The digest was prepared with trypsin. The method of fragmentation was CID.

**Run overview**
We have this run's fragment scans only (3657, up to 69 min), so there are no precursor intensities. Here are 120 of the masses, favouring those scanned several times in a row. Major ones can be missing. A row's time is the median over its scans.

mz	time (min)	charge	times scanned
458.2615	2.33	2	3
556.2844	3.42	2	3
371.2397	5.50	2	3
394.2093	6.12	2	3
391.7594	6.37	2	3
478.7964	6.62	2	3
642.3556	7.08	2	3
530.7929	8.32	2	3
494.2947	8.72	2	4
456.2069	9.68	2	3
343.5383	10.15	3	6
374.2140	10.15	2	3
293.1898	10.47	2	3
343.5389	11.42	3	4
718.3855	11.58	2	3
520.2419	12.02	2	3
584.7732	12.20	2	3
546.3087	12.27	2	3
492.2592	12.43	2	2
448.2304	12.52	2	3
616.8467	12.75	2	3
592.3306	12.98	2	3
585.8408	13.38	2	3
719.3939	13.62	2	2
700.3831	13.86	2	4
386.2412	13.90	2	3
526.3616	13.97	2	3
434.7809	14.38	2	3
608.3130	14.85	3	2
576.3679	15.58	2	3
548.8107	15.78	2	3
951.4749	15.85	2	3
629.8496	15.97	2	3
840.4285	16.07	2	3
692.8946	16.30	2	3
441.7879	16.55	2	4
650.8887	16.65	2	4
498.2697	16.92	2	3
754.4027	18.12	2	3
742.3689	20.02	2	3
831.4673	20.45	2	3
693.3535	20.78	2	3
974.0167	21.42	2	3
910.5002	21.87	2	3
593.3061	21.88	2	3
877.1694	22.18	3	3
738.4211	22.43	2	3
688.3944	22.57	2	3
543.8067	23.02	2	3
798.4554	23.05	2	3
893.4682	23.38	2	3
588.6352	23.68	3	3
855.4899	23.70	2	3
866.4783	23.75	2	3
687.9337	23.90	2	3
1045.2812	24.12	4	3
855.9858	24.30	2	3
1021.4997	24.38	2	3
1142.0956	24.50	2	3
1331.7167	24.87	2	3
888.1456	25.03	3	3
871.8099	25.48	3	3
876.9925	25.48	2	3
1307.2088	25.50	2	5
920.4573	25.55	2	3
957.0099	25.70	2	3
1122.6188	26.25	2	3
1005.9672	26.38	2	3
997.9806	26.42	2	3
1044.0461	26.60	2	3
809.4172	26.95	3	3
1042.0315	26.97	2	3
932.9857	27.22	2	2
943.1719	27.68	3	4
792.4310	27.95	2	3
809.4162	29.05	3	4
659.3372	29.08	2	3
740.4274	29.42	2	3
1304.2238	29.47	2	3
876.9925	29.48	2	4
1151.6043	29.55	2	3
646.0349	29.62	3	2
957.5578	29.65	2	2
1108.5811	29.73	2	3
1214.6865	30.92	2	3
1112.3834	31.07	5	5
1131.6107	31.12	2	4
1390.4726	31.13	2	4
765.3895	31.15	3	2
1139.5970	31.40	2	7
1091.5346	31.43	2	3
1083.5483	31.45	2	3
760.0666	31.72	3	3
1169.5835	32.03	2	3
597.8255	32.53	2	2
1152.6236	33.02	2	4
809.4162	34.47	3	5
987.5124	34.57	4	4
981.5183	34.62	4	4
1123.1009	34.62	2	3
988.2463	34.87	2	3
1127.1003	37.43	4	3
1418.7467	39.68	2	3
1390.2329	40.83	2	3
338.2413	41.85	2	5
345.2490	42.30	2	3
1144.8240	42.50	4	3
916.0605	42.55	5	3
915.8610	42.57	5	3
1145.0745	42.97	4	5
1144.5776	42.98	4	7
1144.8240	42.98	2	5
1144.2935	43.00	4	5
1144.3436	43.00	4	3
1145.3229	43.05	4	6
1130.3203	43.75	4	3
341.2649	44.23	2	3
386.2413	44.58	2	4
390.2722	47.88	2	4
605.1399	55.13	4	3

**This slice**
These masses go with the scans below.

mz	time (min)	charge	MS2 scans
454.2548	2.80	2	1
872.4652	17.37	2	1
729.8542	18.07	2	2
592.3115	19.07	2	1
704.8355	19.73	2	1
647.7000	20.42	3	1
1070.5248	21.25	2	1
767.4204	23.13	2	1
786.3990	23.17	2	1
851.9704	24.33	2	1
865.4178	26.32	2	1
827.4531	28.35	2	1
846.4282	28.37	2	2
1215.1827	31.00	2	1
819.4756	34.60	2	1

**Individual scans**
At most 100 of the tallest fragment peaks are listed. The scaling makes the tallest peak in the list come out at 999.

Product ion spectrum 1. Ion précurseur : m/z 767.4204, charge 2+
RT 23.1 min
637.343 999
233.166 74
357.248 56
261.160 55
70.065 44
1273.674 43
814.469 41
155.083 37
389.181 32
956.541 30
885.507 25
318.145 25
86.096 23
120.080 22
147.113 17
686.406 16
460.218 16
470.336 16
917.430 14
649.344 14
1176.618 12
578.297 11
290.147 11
Peptide matches:
1) FLPGYAAGASELPLK - very strong, 99%
Peak annotations: 70.065 immonium P, 86.096 immonium L/I, 120.080 immonium F, 147.113 y(1), 155.083 internal PG, 233.166 a(2), 261.160 b(2), 318.145 internal PGY, 357.248 y(3), 389.181 internal PGYA, 460.218 internal PGYAA, 470.336 y(4), 578.297 b(5), 637.343 y(13)^2+, 649.344 b(6), 686.406 y(6), 814.469 y(8), 885.507 y(9), 956.541 y(10), 1176.618 y(12), 1273.674 y(13)

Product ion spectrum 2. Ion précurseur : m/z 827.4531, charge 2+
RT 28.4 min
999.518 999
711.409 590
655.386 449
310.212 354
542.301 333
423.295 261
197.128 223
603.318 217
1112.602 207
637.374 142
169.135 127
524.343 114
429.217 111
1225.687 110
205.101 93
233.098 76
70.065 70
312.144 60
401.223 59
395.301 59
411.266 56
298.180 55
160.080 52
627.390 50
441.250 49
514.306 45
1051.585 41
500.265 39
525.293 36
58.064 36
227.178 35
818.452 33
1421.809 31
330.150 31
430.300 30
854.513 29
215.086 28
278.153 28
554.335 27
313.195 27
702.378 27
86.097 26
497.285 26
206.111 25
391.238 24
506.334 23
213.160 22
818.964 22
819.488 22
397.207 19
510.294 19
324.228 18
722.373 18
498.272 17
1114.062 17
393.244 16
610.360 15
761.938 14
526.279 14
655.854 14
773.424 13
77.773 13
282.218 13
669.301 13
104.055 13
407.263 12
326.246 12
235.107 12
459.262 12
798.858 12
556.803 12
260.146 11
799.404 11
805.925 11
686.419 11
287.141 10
Peptide matches:
1) MTPVLLPEAVPDIMK - very strong, 99%
Peak annotations: 70.065 immonium P, 86.097 immonium L/I, 169.135 internal PV-CO, 197.128 internal PV, 205.101 a(2), 213.160 internal VL, 215.086 b(2)-H2O, 233.098 b(2), 278.153 y(2), 310.212 internal PVL, 324.228 internal LLP, 326.246 internal VLL, 330.150 b(3), 391.238 y(3), 397.207 internal PEAV, 401.223 a(4), 423.295 internal PVLL, 429.217 b(4), 500.265 y(9)^2+, 514.306 a(5), 542.301 b(5), 556.803 y(10)^2+, 603.318 y(5), 627.390 a(6), 637.374 b(6)-H2O, 655.386 b(6), 711.409 y(13)^2+, 761.938 y(14)^2+, 773.424 y(7), 818.452 parent-H2O^2+, 999.518 y(9), 1051.585 b(10), 1112.602 y(10), 1225.687 y(11), 1421.809 y(13)

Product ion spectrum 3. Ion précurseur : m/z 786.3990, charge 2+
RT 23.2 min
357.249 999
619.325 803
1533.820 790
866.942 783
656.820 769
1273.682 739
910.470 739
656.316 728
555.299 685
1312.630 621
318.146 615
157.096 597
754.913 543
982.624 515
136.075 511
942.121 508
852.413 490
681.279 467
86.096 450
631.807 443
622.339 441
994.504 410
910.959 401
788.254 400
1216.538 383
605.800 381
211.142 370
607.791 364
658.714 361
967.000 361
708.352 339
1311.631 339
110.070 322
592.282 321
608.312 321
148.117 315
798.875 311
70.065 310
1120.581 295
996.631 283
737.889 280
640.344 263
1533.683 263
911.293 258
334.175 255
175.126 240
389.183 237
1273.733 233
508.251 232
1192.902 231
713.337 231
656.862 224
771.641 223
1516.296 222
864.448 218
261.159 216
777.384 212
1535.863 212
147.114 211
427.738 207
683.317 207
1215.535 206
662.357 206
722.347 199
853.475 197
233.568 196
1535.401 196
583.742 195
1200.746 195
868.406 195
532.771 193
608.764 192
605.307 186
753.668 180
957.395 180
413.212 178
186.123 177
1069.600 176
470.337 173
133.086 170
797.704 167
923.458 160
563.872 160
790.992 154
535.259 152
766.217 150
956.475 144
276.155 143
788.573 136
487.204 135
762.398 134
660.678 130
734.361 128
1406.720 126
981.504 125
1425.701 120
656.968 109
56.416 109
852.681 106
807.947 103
Compared with scan 1, the neutral mass is about 37.96 Da heavier. Shared peaks include that scan's b(2), y(1), y(3) and y(4). Shifted by that mass, divided by the ion's charge: that scan's y(8) to 852.413, y(9) to 923.458, y(10) to 994.504, y(13) to 1311.631, y(13)^2+ to 656.316.
Peptide matches:
1) FLPGYAAGASELPLK with a potassium ion in place of a proton (+37.956 Da); the site is not settled - strong, 90%
Peak annotations: 70.065 immonium P, 86.096 immonium L/I, 136.075 immonium Y, 147.114 y(1), 261.159 b(2), 318.146 internal PGY, 357.249 y(3), 389.183 internal PGYA, 470.337 y(4), 607.791 y(12)^2+, 619.325 y(5)-H2O, 656.316 y(13)^2+, 656.820 y(13)^2+ M+1, 777.384 b(8), 852.413 y(8), 923.458 y(9), 994.504 y(10), 1215.535 b(12), 1311.631 y(13), 1406.720 y(14)-H2O, 1425.701 b(14)

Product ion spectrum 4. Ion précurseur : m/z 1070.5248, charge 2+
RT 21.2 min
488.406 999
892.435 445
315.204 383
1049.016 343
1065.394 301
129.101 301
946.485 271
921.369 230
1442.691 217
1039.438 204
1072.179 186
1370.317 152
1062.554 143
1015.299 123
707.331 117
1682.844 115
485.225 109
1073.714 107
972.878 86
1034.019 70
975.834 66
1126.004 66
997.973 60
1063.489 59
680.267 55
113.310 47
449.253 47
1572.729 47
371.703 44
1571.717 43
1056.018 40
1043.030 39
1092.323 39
Peptide matches:
1) LQDLVETTYEQLPSDAPAK with a sodium ion in place of a proton (+21.982 Da); the site is not settled - weak, 40%
Peak annotations: 129.101 y(1)-H2O, 315.204 y(3), 707.331 y(7), 892.435 y(16)^2+, 1442.691 y(13), 1571.717 y(14), 1572.729 y(14) M+1

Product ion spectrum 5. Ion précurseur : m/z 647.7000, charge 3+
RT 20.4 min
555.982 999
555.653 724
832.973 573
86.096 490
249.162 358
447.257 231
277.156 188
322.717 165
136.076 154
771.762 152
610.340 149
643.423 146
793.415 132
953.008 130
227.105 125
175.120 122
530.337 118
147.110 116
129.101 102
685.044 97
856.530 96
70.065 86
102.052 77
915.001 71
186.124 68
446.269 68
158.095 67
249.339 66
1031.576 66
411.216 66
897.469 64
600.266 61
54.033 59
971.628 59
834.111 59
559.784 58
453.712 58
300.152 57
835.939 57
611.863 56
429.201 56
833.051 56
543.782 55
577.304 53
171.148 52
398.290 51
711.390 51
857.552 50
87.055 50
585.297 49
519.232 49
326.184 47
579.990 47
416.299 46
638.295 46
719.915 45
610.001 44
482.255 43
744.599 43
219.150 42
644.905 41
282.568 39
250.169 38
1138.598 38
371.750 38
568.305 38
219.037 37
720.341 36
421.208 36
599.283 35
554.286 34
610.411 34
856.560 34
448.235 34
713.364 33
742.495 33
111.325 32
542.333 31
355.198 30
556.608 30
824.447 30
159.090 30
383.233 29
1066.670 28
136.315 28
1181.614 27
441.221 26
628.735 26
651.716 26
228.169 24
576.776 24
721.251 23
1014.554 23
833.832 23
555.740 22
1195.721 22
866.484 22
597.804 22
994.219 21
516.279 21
Peptide matches:
1) LYPEKDEPLNVLNLKR - very strong, 99%
Peak annotations: 70.065 immonium P, 86.096 immonium L/I, 87.055 immonium N, 136.076 immonium Y, 158.095 y(1)-NH3, 175.120 y(1), 249.162 a(2), 277.156 b(2), 355.198 internal PEK, 371.750 y(6)^2+, 398.290 y(3)-H2O, 416.299 y(3), 429.201 b(7)-H2O^2+, 530.337 y(4), 555.653 y(14)^3+, 610.001 y(15)^3+, 643.423 y(5), 719.915 y(12)^2+, 742.495 y(6), 824.447 y(14)-NH3^2+, 832.973 y(14)^2+, 856.530 y(7), 1066.670 y(9), 1195.721 y(10)

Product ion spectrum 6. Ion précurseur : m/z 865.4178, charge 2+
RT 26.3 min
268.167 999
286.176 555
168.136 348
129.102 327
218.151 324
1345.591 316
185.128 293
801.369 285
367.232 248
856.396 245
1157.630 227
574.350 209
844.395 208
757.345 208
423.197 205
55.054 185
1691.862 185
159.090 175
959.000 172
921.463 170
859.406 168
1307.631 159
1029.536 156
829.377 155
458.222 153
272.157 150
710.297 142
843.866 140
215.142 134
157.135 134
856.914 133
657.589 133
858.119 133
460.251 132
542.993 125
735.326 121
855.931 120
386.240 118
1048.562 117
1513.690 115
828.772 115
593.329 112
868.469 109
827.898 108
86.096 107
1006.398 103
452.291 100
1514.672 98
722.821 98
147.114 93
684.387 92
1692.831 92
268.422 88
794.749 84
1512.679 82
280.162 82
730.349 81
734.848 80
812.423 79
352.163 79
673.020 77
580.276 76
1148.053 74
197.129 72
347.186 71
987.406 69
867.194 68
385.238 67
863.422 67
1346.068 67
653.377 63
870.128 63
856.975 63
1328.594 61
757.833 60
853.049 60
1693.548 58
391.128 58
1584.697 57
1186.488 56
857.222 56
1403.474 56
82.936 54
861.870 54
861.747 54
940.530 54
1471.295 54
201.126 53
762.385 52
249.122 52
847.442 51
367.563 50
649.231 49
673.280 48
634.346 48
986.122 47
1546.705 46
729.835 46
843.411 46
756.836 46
Peptide matches:
1) ALTVPELTQQMFDAK + a potassium ion in place of a proton (+37.956 Da) (site open) - strong, 90%
Peak annotations: 86.096 immonium L/I, 129.102 y(1)-H2O, 147.114 y(1), 157.135 a(2), 185.128 b(2), 201.126 y(2)-NH3, 218.151 y(2), 268.167 b(3)-H2O, 286.176 b(3), 367.232 b(4)-H2O, 385.238 b(4), 722.821 y(12)^2+, 762.385 b(7), 856.396 parent-H2O^2+, 856.914 parent-NH3^2+, 863.422 b(8), 1345.591 y(11), 1512.679 b(13), 1513.690 b(13) M+1

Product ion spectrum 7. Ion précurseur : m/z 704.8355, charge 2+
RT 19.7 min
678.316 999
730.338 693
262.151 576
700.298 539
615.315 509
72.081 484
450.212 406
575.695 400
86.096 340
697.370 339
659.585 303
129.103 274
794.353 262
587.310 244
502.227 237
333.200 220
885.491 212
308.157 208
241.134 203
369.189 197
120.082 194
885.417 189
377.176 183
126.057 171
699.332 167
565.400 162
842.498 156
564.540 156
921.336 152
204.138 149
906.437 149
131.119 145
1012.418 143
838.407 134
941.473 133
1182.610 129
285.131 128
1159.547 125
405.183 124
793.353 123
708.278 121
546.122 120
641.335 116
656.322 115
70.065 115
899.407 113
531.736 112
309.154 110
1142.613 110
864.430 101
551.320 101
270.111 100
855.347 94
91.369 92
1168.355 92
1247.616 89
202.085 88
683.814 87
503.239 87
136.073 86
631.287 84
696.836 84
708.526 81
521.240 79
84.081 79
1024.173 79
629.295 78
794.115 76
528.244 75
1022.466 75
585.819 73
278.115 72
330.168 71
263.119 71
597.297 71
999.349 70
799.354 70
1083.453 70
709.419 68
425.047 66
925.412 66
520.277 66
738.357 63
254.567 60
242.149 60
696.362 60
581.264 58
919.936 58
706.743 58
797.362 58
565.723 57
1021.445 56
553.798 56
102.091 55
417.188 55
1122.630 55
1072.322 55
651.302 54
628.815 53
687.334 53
Peptide matches: unidentified

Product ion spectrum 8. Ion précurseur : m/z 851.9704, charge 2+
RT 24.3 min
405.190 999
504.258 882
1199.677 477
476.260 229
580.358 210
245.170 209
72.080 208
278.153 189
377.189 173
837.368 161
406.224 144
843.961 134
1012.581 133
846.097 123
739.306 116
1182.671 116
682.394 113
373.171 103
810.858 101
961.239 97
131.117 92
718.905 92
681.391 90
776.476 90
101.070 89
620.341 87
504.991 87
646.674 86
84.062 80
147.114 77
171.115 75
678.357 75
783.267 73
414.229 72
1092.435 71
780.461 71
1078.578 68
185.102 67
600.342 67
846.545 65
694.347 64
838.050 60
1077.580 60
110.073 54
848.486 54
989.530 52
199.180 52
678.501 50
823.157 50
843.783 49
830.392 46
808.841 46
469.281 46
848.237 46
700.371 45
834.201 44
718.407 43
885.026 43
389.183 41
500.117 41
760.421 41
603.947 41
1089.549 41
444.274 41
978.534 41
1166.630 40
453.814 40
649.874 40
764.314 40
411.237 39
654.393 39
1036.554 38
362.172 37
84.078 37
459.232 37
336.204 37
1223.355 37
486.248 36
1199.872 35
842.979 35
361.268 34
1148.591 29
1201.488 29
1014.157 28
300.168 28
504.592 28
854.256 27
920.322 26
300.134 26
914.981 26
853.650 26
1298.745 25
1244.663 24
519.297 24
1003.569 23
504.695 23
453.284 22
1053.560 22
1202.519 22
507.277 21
Peptide matches: not identified

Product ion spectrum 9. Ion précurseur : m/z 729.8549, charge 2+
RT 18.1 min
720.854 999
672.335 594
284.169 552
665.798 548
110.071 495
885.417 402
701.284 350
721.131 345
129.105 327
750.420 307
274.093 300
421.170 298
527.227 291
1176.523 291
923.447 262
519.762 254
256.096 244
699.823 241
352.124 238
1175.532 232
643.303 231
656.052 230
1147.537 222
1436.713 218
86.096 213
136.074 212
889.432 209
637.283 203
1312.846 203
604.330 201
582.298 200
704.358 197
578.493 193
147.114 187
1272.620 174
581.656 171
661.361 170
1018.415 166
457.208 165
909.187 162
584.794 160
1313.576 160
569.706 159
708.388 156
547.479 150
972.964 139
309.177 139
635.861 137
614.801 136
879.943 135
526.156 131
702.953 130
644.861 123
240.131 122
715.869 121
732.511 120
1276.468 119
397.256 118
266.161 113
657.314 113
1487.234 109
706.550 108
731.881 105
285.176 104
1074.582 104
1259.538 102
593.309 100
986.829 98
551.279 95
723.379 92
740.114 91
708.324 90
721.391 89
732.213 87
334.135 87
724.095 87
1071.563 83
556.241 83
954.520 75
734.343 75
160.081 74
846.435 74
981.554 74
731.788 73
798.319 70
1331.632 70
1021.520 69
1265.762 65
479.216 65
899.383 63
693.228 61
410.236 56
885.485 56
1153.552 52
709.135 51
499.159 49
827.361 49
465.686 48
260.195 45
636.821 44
Peptide matches: no reliable match

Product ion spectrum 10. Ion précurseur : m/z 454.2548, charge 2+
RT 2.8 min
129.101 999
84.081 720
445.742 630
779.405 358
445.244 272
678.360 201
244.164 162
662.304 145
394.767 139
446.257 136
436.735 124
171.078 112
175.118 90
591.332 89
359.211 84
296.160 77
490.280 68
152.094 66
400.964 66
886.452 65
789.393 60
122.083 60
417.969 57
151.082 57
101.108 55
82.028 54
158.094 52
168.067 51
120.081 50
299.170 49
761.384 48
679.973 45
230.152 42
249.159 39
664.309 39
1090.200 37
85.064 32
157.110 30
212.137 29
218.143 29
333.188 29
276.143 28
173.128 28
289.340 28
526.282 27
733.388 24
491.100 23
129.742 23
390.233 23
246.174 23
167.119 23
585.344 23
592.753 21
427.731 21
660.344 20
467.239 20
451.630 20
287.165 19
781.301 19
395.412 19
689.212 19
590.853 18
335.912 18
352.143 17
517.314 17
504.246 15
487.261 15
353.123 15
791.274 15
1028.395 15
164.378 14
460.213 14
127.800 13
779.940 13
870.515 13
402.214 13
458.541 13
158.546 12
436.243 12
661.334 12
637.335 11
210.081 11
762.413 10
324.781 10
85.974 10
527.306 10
Peptide matches:
1) KTSTALMR - very strong, 99%
Peak annotations: 84.081 immonium K-NH3, 101.108 a(1), 157.110 y(1)-H2O, 158.094 y(1)-NH3, 175.118 y(1), 212.137 b(2)-H2O, 230.152 b(2), 287.165 y(5)-H2O^2+, 299.170 b(3)-H2O, 402.214 y(3)-NH3, 445.244 parent-H2O^2+, 445.742 parent-NH3^2+, 490.280 y(4), 591.332 y(5), 660.344 y(6)-H2O, 661.334 y(6)-NH3, 678.360 y(6), 733.388 b(7), 761.384 y(7)-H2O, 779.405 y(7)

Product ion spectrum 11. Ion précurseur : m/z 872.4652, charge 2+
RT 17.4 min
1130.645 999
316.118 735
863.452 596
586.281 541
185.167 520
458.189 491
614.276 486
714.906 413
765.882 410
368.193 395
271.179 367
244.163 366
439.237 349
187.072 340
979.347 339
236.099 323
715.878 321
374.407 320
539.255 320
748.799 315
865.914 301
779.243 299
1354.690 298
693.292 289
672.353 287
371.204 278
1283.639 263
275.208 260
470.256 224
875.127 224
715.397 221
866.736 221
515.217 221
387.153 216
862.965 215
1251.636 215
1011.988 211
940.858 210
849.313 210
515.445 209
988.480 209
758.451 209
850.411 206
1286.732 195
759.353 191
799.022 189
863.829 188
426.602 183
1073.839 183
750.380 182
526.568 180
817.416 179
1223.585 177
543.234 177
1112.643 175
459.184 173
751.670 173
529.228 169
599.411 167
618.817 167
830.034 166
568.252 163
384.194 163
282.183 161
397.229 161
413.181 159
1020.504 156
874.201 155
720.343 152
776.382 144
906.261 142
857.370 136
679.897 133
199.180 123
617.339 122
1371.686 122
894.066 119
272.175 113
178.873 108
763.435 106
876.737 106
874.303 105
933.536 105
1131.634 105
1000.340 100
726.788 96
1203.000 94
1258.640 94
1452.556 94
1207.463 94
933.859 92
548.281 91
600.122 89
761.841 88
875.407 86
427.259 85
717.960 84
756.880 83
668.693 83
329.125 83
Peptide matches:
1) DAEAAGVGTPLSTAIDKK - strong, 90%
Peak annotations: 187.072 b(2), 275.208 y(2), 316.118 b(3), 387.153 b(4), 458.189 b(5), 515.217 b(6), 586.281 a(7), 614.276 b(7), 714.906 y(15)^2+, 863.452 parent-H2O^2+, 1112.643 y(11)-H2O, 1130.645 y(11), 1223.585 b(14)-H2O, 1286.732 y(13), 1354.690 b(15)

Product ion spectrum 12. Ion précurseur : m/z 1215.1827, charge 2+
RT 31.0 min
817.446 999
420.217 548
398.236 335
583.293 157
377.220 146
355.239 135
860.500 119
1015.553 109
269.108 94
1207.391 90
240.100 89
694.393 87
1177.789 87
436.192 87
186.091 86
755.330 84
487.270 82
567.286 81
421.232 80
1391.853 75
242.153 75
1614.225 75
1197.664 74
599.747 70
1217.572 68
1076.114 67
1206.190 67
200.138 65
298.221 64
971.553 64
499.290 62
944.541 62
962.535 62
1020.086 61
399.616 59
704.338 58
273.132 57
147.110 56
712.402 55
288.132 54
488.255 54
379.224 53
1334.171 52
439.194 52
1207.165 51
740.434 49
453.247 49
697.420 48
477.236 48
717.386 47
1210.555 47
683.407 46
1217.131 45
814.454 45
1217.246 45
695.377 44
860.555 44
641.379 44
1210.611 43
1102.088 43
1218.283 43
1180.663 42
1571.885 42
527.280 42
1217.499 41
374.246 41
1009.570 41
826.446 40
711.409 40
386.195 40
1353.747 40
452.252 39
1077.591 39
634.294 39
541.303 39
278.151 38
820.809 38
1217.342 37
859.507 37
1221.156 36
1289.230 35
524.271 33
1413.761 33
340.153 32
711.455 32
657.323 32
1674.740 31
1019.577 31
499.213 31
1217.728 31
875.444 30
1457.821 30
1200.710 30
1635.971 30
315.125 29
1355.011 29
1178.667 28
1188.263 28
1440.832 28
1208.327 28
Peptide matches:
1) ILGQEVAFININKELLQQVMK selected as M+1 - weak, 40%
2) ILGQEVAFININKELLQ[+0.9840]QVMK - very weak, 10%
3) ILGQEVAFININ[+0.9840]KELLQQVMK - very weak, 5%
Peak annotations for the leading candidate: 147.110 y(1), 278.151 y(2), 377.220 y(3), 487.270 y(4)-H2O, 488.255 y(4)-NH3, 524.271 b(5)-NH3, 541.303 b(5), 683.407 a(7), 711.409 b(7), 712.402 b(13)-NH3^2+, 859.507 y(7), 944.541 y(16)^2+, 962.535 b(17)^2+, 971.553 b(9), 1076.114 b(19)^2+, 1180.663 b(11)-H2O, 1206.190 parent-NH3^2+, 1440.832 b(13), 1457.821 y(12)

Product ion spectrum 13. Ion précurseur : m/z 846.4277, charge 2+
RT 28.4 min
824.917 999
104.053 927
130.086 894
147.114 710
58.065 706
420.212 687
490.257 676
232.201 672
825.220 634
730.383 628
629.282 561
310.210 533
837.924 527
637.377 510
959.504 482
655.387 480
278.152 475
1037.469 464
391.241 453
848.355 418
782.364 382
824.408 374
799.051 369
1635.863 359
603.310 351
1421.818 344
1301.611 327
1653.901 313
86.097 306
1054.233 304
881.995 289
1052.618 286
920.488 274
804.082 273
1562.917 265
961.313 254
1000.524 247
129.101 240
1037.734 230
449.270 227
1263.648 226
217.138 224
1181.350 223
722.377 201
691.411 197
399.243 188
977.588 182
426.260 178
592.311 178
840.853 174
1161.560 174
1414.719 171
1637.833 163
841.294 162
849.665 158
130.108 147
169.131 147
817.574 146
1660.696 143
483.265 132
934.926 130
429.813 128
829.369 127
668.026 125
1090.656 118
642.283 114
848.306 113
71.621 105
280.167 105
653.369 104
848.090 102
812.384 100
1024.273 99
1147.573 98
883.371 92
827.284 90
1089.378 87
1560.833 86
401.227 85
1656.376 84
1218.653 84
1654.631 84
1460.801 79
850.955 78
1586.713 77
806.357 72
Against scan 2, the neutral mass is about 37.95 Da heavier. Shared peaks include that scan's b(6), y(2), y(3) and y(5). Moved by the same mass, divided by the ion's charge: scan 2's y(9) to 1037.469, y(11) to 1263.648, y(13)^2+ to 730.383.
Peptide matches:
1) MTPVLLPEAVPDIMK, carrying a calcium ion in place of two protons (+37.947 Da) at an undetermined site - strong, 90%
Peak annotations: 86.097 immonium L/I, 104.053 immonium M, 130.086 y(1)-NH3, 147.114 y(1), 278.152 y(2), 391.241 y(3), 603.310 y(5), 637.377 b(6)-H2O, 655.387 b(6), 730.383 y(13)^2+, 837.924 parent-NH3^2+, 1037.469 y(9), 1263.648 y(11), 1301.611 b(12), 1414.719 b(13)

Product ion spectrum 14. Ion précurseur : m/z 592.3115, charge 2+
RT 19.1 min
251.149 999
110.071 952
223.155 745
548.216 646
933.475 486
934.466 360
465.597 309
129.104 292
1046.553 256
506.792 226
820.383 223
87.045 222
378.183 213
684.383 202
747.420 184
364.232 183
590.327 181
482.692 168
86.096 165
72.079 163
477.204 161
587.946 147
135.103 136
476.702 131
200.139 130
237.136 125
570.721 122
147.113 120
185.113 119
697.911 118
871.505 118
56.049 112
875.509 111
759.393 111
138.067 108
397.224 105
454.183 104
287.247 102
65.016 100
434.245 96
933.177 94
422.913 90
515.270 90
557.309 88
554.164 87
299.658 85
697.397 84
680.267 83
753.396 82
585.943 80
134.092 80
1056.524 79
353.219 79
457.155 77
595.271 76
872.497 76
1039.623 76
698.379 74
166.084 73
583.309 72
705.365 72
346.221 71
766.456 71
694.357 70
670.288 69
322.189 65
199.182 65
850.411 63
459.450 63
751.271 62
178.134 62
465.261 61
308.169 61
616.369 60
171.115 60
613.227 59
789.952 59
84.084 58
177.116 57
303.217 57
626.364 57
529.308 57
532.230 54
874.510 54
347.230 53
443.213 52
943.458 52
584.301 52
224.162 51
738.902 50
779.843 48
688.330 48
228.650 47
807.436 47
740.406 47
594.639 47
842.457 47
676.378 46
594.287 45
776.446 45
Peptide matches:
1) HILDDVLC[+57.0215]AK - very strong, 99%
Peak annotations: 72.079 immonium V, 86.096 immonium L/I, 110.071 immonium H, 147.113 y(1), 200.139 y(2)-H2O, 223.155 a(2), 251.149 b(2), 346.221 b(3)-H2O, 364.232 b(3), 378.183 y(3), 443.213 internal LDDV, 515.270 y(9)-NH3^2+, 583.309 parent-H2O^2+, 590.327 y(5), 594.287 b(5), 688.330 y(6)-NH3, 705.365 y(6), 820.383 y(7), 933.475 y(8), 1046.553 y(9)

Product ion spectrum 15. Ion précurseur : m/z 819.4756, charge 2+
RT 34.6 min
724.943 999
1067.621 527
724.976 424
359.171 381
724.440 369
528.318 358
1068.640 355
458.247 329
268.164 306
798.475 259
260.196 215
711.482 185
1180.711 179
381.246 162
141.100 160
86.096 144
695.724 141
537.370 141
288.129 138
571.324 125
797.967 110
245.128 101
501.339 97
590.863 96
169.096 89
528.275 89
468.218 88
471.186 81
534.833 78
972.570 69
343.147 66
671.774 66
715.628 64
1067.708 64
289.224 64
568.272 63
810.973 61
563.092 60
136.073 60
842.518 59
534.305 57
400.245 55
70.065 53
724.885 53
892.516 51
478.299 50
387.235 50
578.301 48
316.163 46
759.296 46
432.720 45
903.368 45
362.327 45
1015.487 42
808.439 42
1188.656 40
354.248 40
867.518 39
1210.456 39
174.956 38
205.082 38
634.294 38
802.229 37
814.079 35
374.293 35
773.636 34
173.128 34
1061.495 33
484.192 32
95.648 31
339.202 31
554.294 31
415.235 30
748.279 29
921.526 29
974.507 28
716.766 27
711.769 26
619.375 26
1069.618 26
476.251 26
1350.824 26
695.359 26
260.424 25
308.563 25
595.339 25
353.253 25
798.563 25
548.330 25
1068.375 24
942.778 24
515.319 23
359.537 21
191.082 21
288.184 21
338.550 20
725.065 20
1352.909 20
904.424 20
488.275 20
Peptide matches:
1) [+43.0058]-FPAVLPQMPLQLIK - strong, 90%
Peak annotations: 70.065 immonium P, 86.096 immonium L/I, 191.082 b(1), 260.196 y(2), 268.164 internal PAV, 288.129 b(2), 339.202 internal LPQ, 359.171 b(3), 458.247 b(4), 478.299 internal PAVLP, 501.339 y(4), 571.324 b(5), 590.863 y(10)^2+, 695.359 internal PQMPLQ, 711.482 y(6), 724.440 y(13)^2+, 810.973 parent-NH3^2+, 842.518 y(7), 1067.621 y(9), 1180.711 y(10), 1350.824 y(12)

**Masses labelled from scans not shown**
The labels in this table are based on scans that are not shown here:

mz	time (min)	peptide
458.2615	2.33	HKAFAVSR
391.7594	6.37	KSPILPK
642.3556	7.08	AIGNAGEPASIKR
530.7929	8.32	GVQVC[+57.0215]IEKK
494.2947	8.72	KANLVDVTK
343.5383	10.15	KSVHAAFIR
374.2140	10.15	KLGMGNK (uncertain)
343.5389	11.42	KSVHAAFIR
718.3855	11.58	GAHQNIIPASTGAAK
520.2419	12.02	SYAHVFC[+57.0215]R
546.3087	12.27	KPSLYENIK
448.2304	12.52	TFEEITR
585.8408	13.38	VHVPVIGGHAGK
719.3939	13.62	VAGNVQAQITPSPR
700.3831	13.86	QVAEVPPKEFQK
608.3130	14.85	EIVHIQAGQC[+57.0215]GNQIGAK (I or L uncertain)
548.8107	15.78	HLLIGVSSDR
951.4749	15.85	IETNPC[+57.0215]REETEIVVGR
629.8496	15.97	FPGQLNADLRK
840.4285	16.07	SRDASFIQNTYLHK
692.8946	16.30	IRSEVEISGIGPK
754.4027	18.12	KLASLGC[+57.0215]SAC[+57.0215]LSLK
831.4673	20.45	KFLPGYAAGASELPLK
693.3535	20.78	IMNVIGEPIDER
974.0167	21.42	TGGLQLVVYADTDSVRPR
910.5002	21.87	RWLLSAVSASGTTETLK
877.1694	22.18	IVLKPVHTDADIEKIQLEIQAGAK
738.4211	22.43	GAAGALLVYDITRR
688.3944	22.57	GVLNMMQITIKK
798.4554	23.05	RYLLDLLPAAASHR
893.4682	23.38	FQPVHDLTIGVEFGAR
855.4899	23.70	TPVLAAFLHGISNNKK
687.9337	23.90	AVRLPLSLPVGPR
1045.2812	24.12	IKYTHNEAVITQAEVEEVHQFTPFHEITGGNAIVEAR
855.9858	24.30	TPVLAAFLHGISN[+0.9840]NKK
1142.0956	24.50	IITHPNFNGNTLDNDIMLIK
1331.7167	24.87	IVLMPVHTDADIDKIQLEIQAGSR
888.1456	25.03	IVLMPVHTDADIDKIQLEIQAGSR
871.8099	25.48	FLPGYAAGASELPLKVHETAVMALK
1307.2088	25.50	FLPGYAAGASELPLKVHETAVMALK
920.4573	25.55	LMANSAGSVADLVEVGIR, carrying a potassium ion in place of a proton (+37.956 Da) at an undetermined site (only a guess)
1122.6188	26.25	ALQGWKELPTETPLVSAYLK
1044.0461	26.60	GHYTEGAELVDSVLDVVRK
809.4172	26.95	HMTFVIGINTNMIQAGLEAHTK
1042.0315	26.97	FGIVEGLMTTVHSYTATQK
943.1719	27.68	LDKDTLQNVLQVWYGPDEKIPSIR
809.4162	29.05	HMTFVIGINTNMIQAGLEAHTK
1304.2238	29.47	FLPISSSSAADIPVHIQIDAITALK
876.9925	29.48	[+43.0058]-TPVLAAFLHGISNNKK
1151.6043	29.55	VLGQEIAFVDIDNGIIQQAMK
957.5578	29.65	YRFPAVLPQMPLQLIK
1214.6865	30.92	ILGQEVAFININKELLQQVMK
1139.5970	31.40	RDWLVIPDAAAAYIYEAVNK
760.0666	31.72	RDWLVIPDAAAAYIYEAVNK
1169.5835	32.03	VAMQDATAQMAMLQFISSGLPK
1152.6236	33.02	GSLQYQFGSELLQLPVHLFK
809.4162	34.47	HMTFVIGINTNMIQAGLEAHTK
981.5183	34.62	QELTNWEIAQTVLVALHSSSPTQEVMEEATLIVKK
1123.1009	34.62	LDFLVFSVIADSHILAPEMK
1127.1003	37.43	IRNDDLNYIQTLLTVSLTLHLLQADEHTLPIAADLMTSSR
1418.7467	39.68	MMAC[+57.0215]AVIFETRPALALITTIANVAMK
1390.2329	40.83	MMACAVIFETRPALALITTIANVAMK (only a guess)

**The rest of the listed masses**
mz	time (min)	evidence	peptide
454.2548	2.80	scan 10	KTSTALMR
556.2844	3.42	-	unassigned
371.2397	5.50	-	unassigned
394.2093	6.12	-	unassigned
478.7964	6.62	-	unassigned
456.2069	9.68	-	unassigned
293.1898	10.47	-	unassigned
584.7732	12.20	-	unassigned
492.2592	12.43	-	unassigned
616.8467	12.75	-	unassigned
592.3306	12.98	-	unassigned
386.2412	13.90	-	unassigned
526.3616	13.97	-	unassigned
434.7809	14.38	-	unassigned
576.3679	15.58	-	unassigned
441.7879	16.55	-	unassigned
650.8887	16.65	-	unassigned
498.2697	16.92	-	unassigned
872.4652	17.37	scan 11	DAEAAGVGTPLSTAIDKK
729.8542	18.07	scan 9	unassigned
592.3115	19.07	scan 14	HILDDVLC[+57.0215]AK
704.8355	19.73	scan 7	unassigned
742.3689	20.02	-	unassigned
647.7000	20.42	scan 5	LYPEKDEPLNVLNLKR
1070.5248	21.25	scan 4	LQDLVETTYEQLPSDAPAK and a sodium ion in place of a proton (+21.982 Da), position not fixed by the fragments (only a guess)
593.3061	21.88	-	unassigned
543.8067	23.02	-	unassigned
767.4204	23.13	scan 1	FLPGYAAGASELPLK
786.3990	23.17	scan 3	FLPGYAAGASELPLK and a potassium ion in place of a proton (+37.956 Da), position not fixed by the fragments
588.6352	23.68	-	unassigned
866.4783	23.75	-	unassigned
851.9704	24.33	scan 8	unassigned
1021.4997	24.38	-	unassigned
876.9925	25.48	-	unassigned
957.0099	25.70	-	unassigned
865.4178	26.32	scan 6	ALTVPELTQQMFDAK, carrying a potassium ion in place of a proton (+37.956 Da) at an undetermined site
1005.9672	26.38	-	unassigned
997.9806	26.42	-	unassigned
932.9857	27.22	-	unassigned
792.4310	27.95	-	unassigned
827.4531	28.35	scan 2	MTPVLLPEAVPDIMK
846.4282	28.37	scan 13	MTPVLLPEAVPDIMK plus a calcium ion in place of two protons (+37.947 Da), site not determined
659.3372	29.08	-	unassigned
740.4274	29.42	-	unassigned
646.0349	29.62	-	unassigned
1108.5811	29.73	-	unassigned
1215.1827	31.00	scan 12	ILGQEVAFININKELLQQVMK selected as M+1 (only a guess)
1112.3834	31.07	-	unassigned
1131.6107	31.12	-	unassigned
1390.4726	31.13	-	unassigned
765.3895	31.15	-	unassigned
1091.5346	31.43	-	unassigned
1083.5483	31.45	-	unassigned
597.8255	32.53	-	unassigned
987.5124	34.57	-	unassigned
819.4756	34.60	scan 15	[+43.0058]-FPAVLPQMPLQLIK
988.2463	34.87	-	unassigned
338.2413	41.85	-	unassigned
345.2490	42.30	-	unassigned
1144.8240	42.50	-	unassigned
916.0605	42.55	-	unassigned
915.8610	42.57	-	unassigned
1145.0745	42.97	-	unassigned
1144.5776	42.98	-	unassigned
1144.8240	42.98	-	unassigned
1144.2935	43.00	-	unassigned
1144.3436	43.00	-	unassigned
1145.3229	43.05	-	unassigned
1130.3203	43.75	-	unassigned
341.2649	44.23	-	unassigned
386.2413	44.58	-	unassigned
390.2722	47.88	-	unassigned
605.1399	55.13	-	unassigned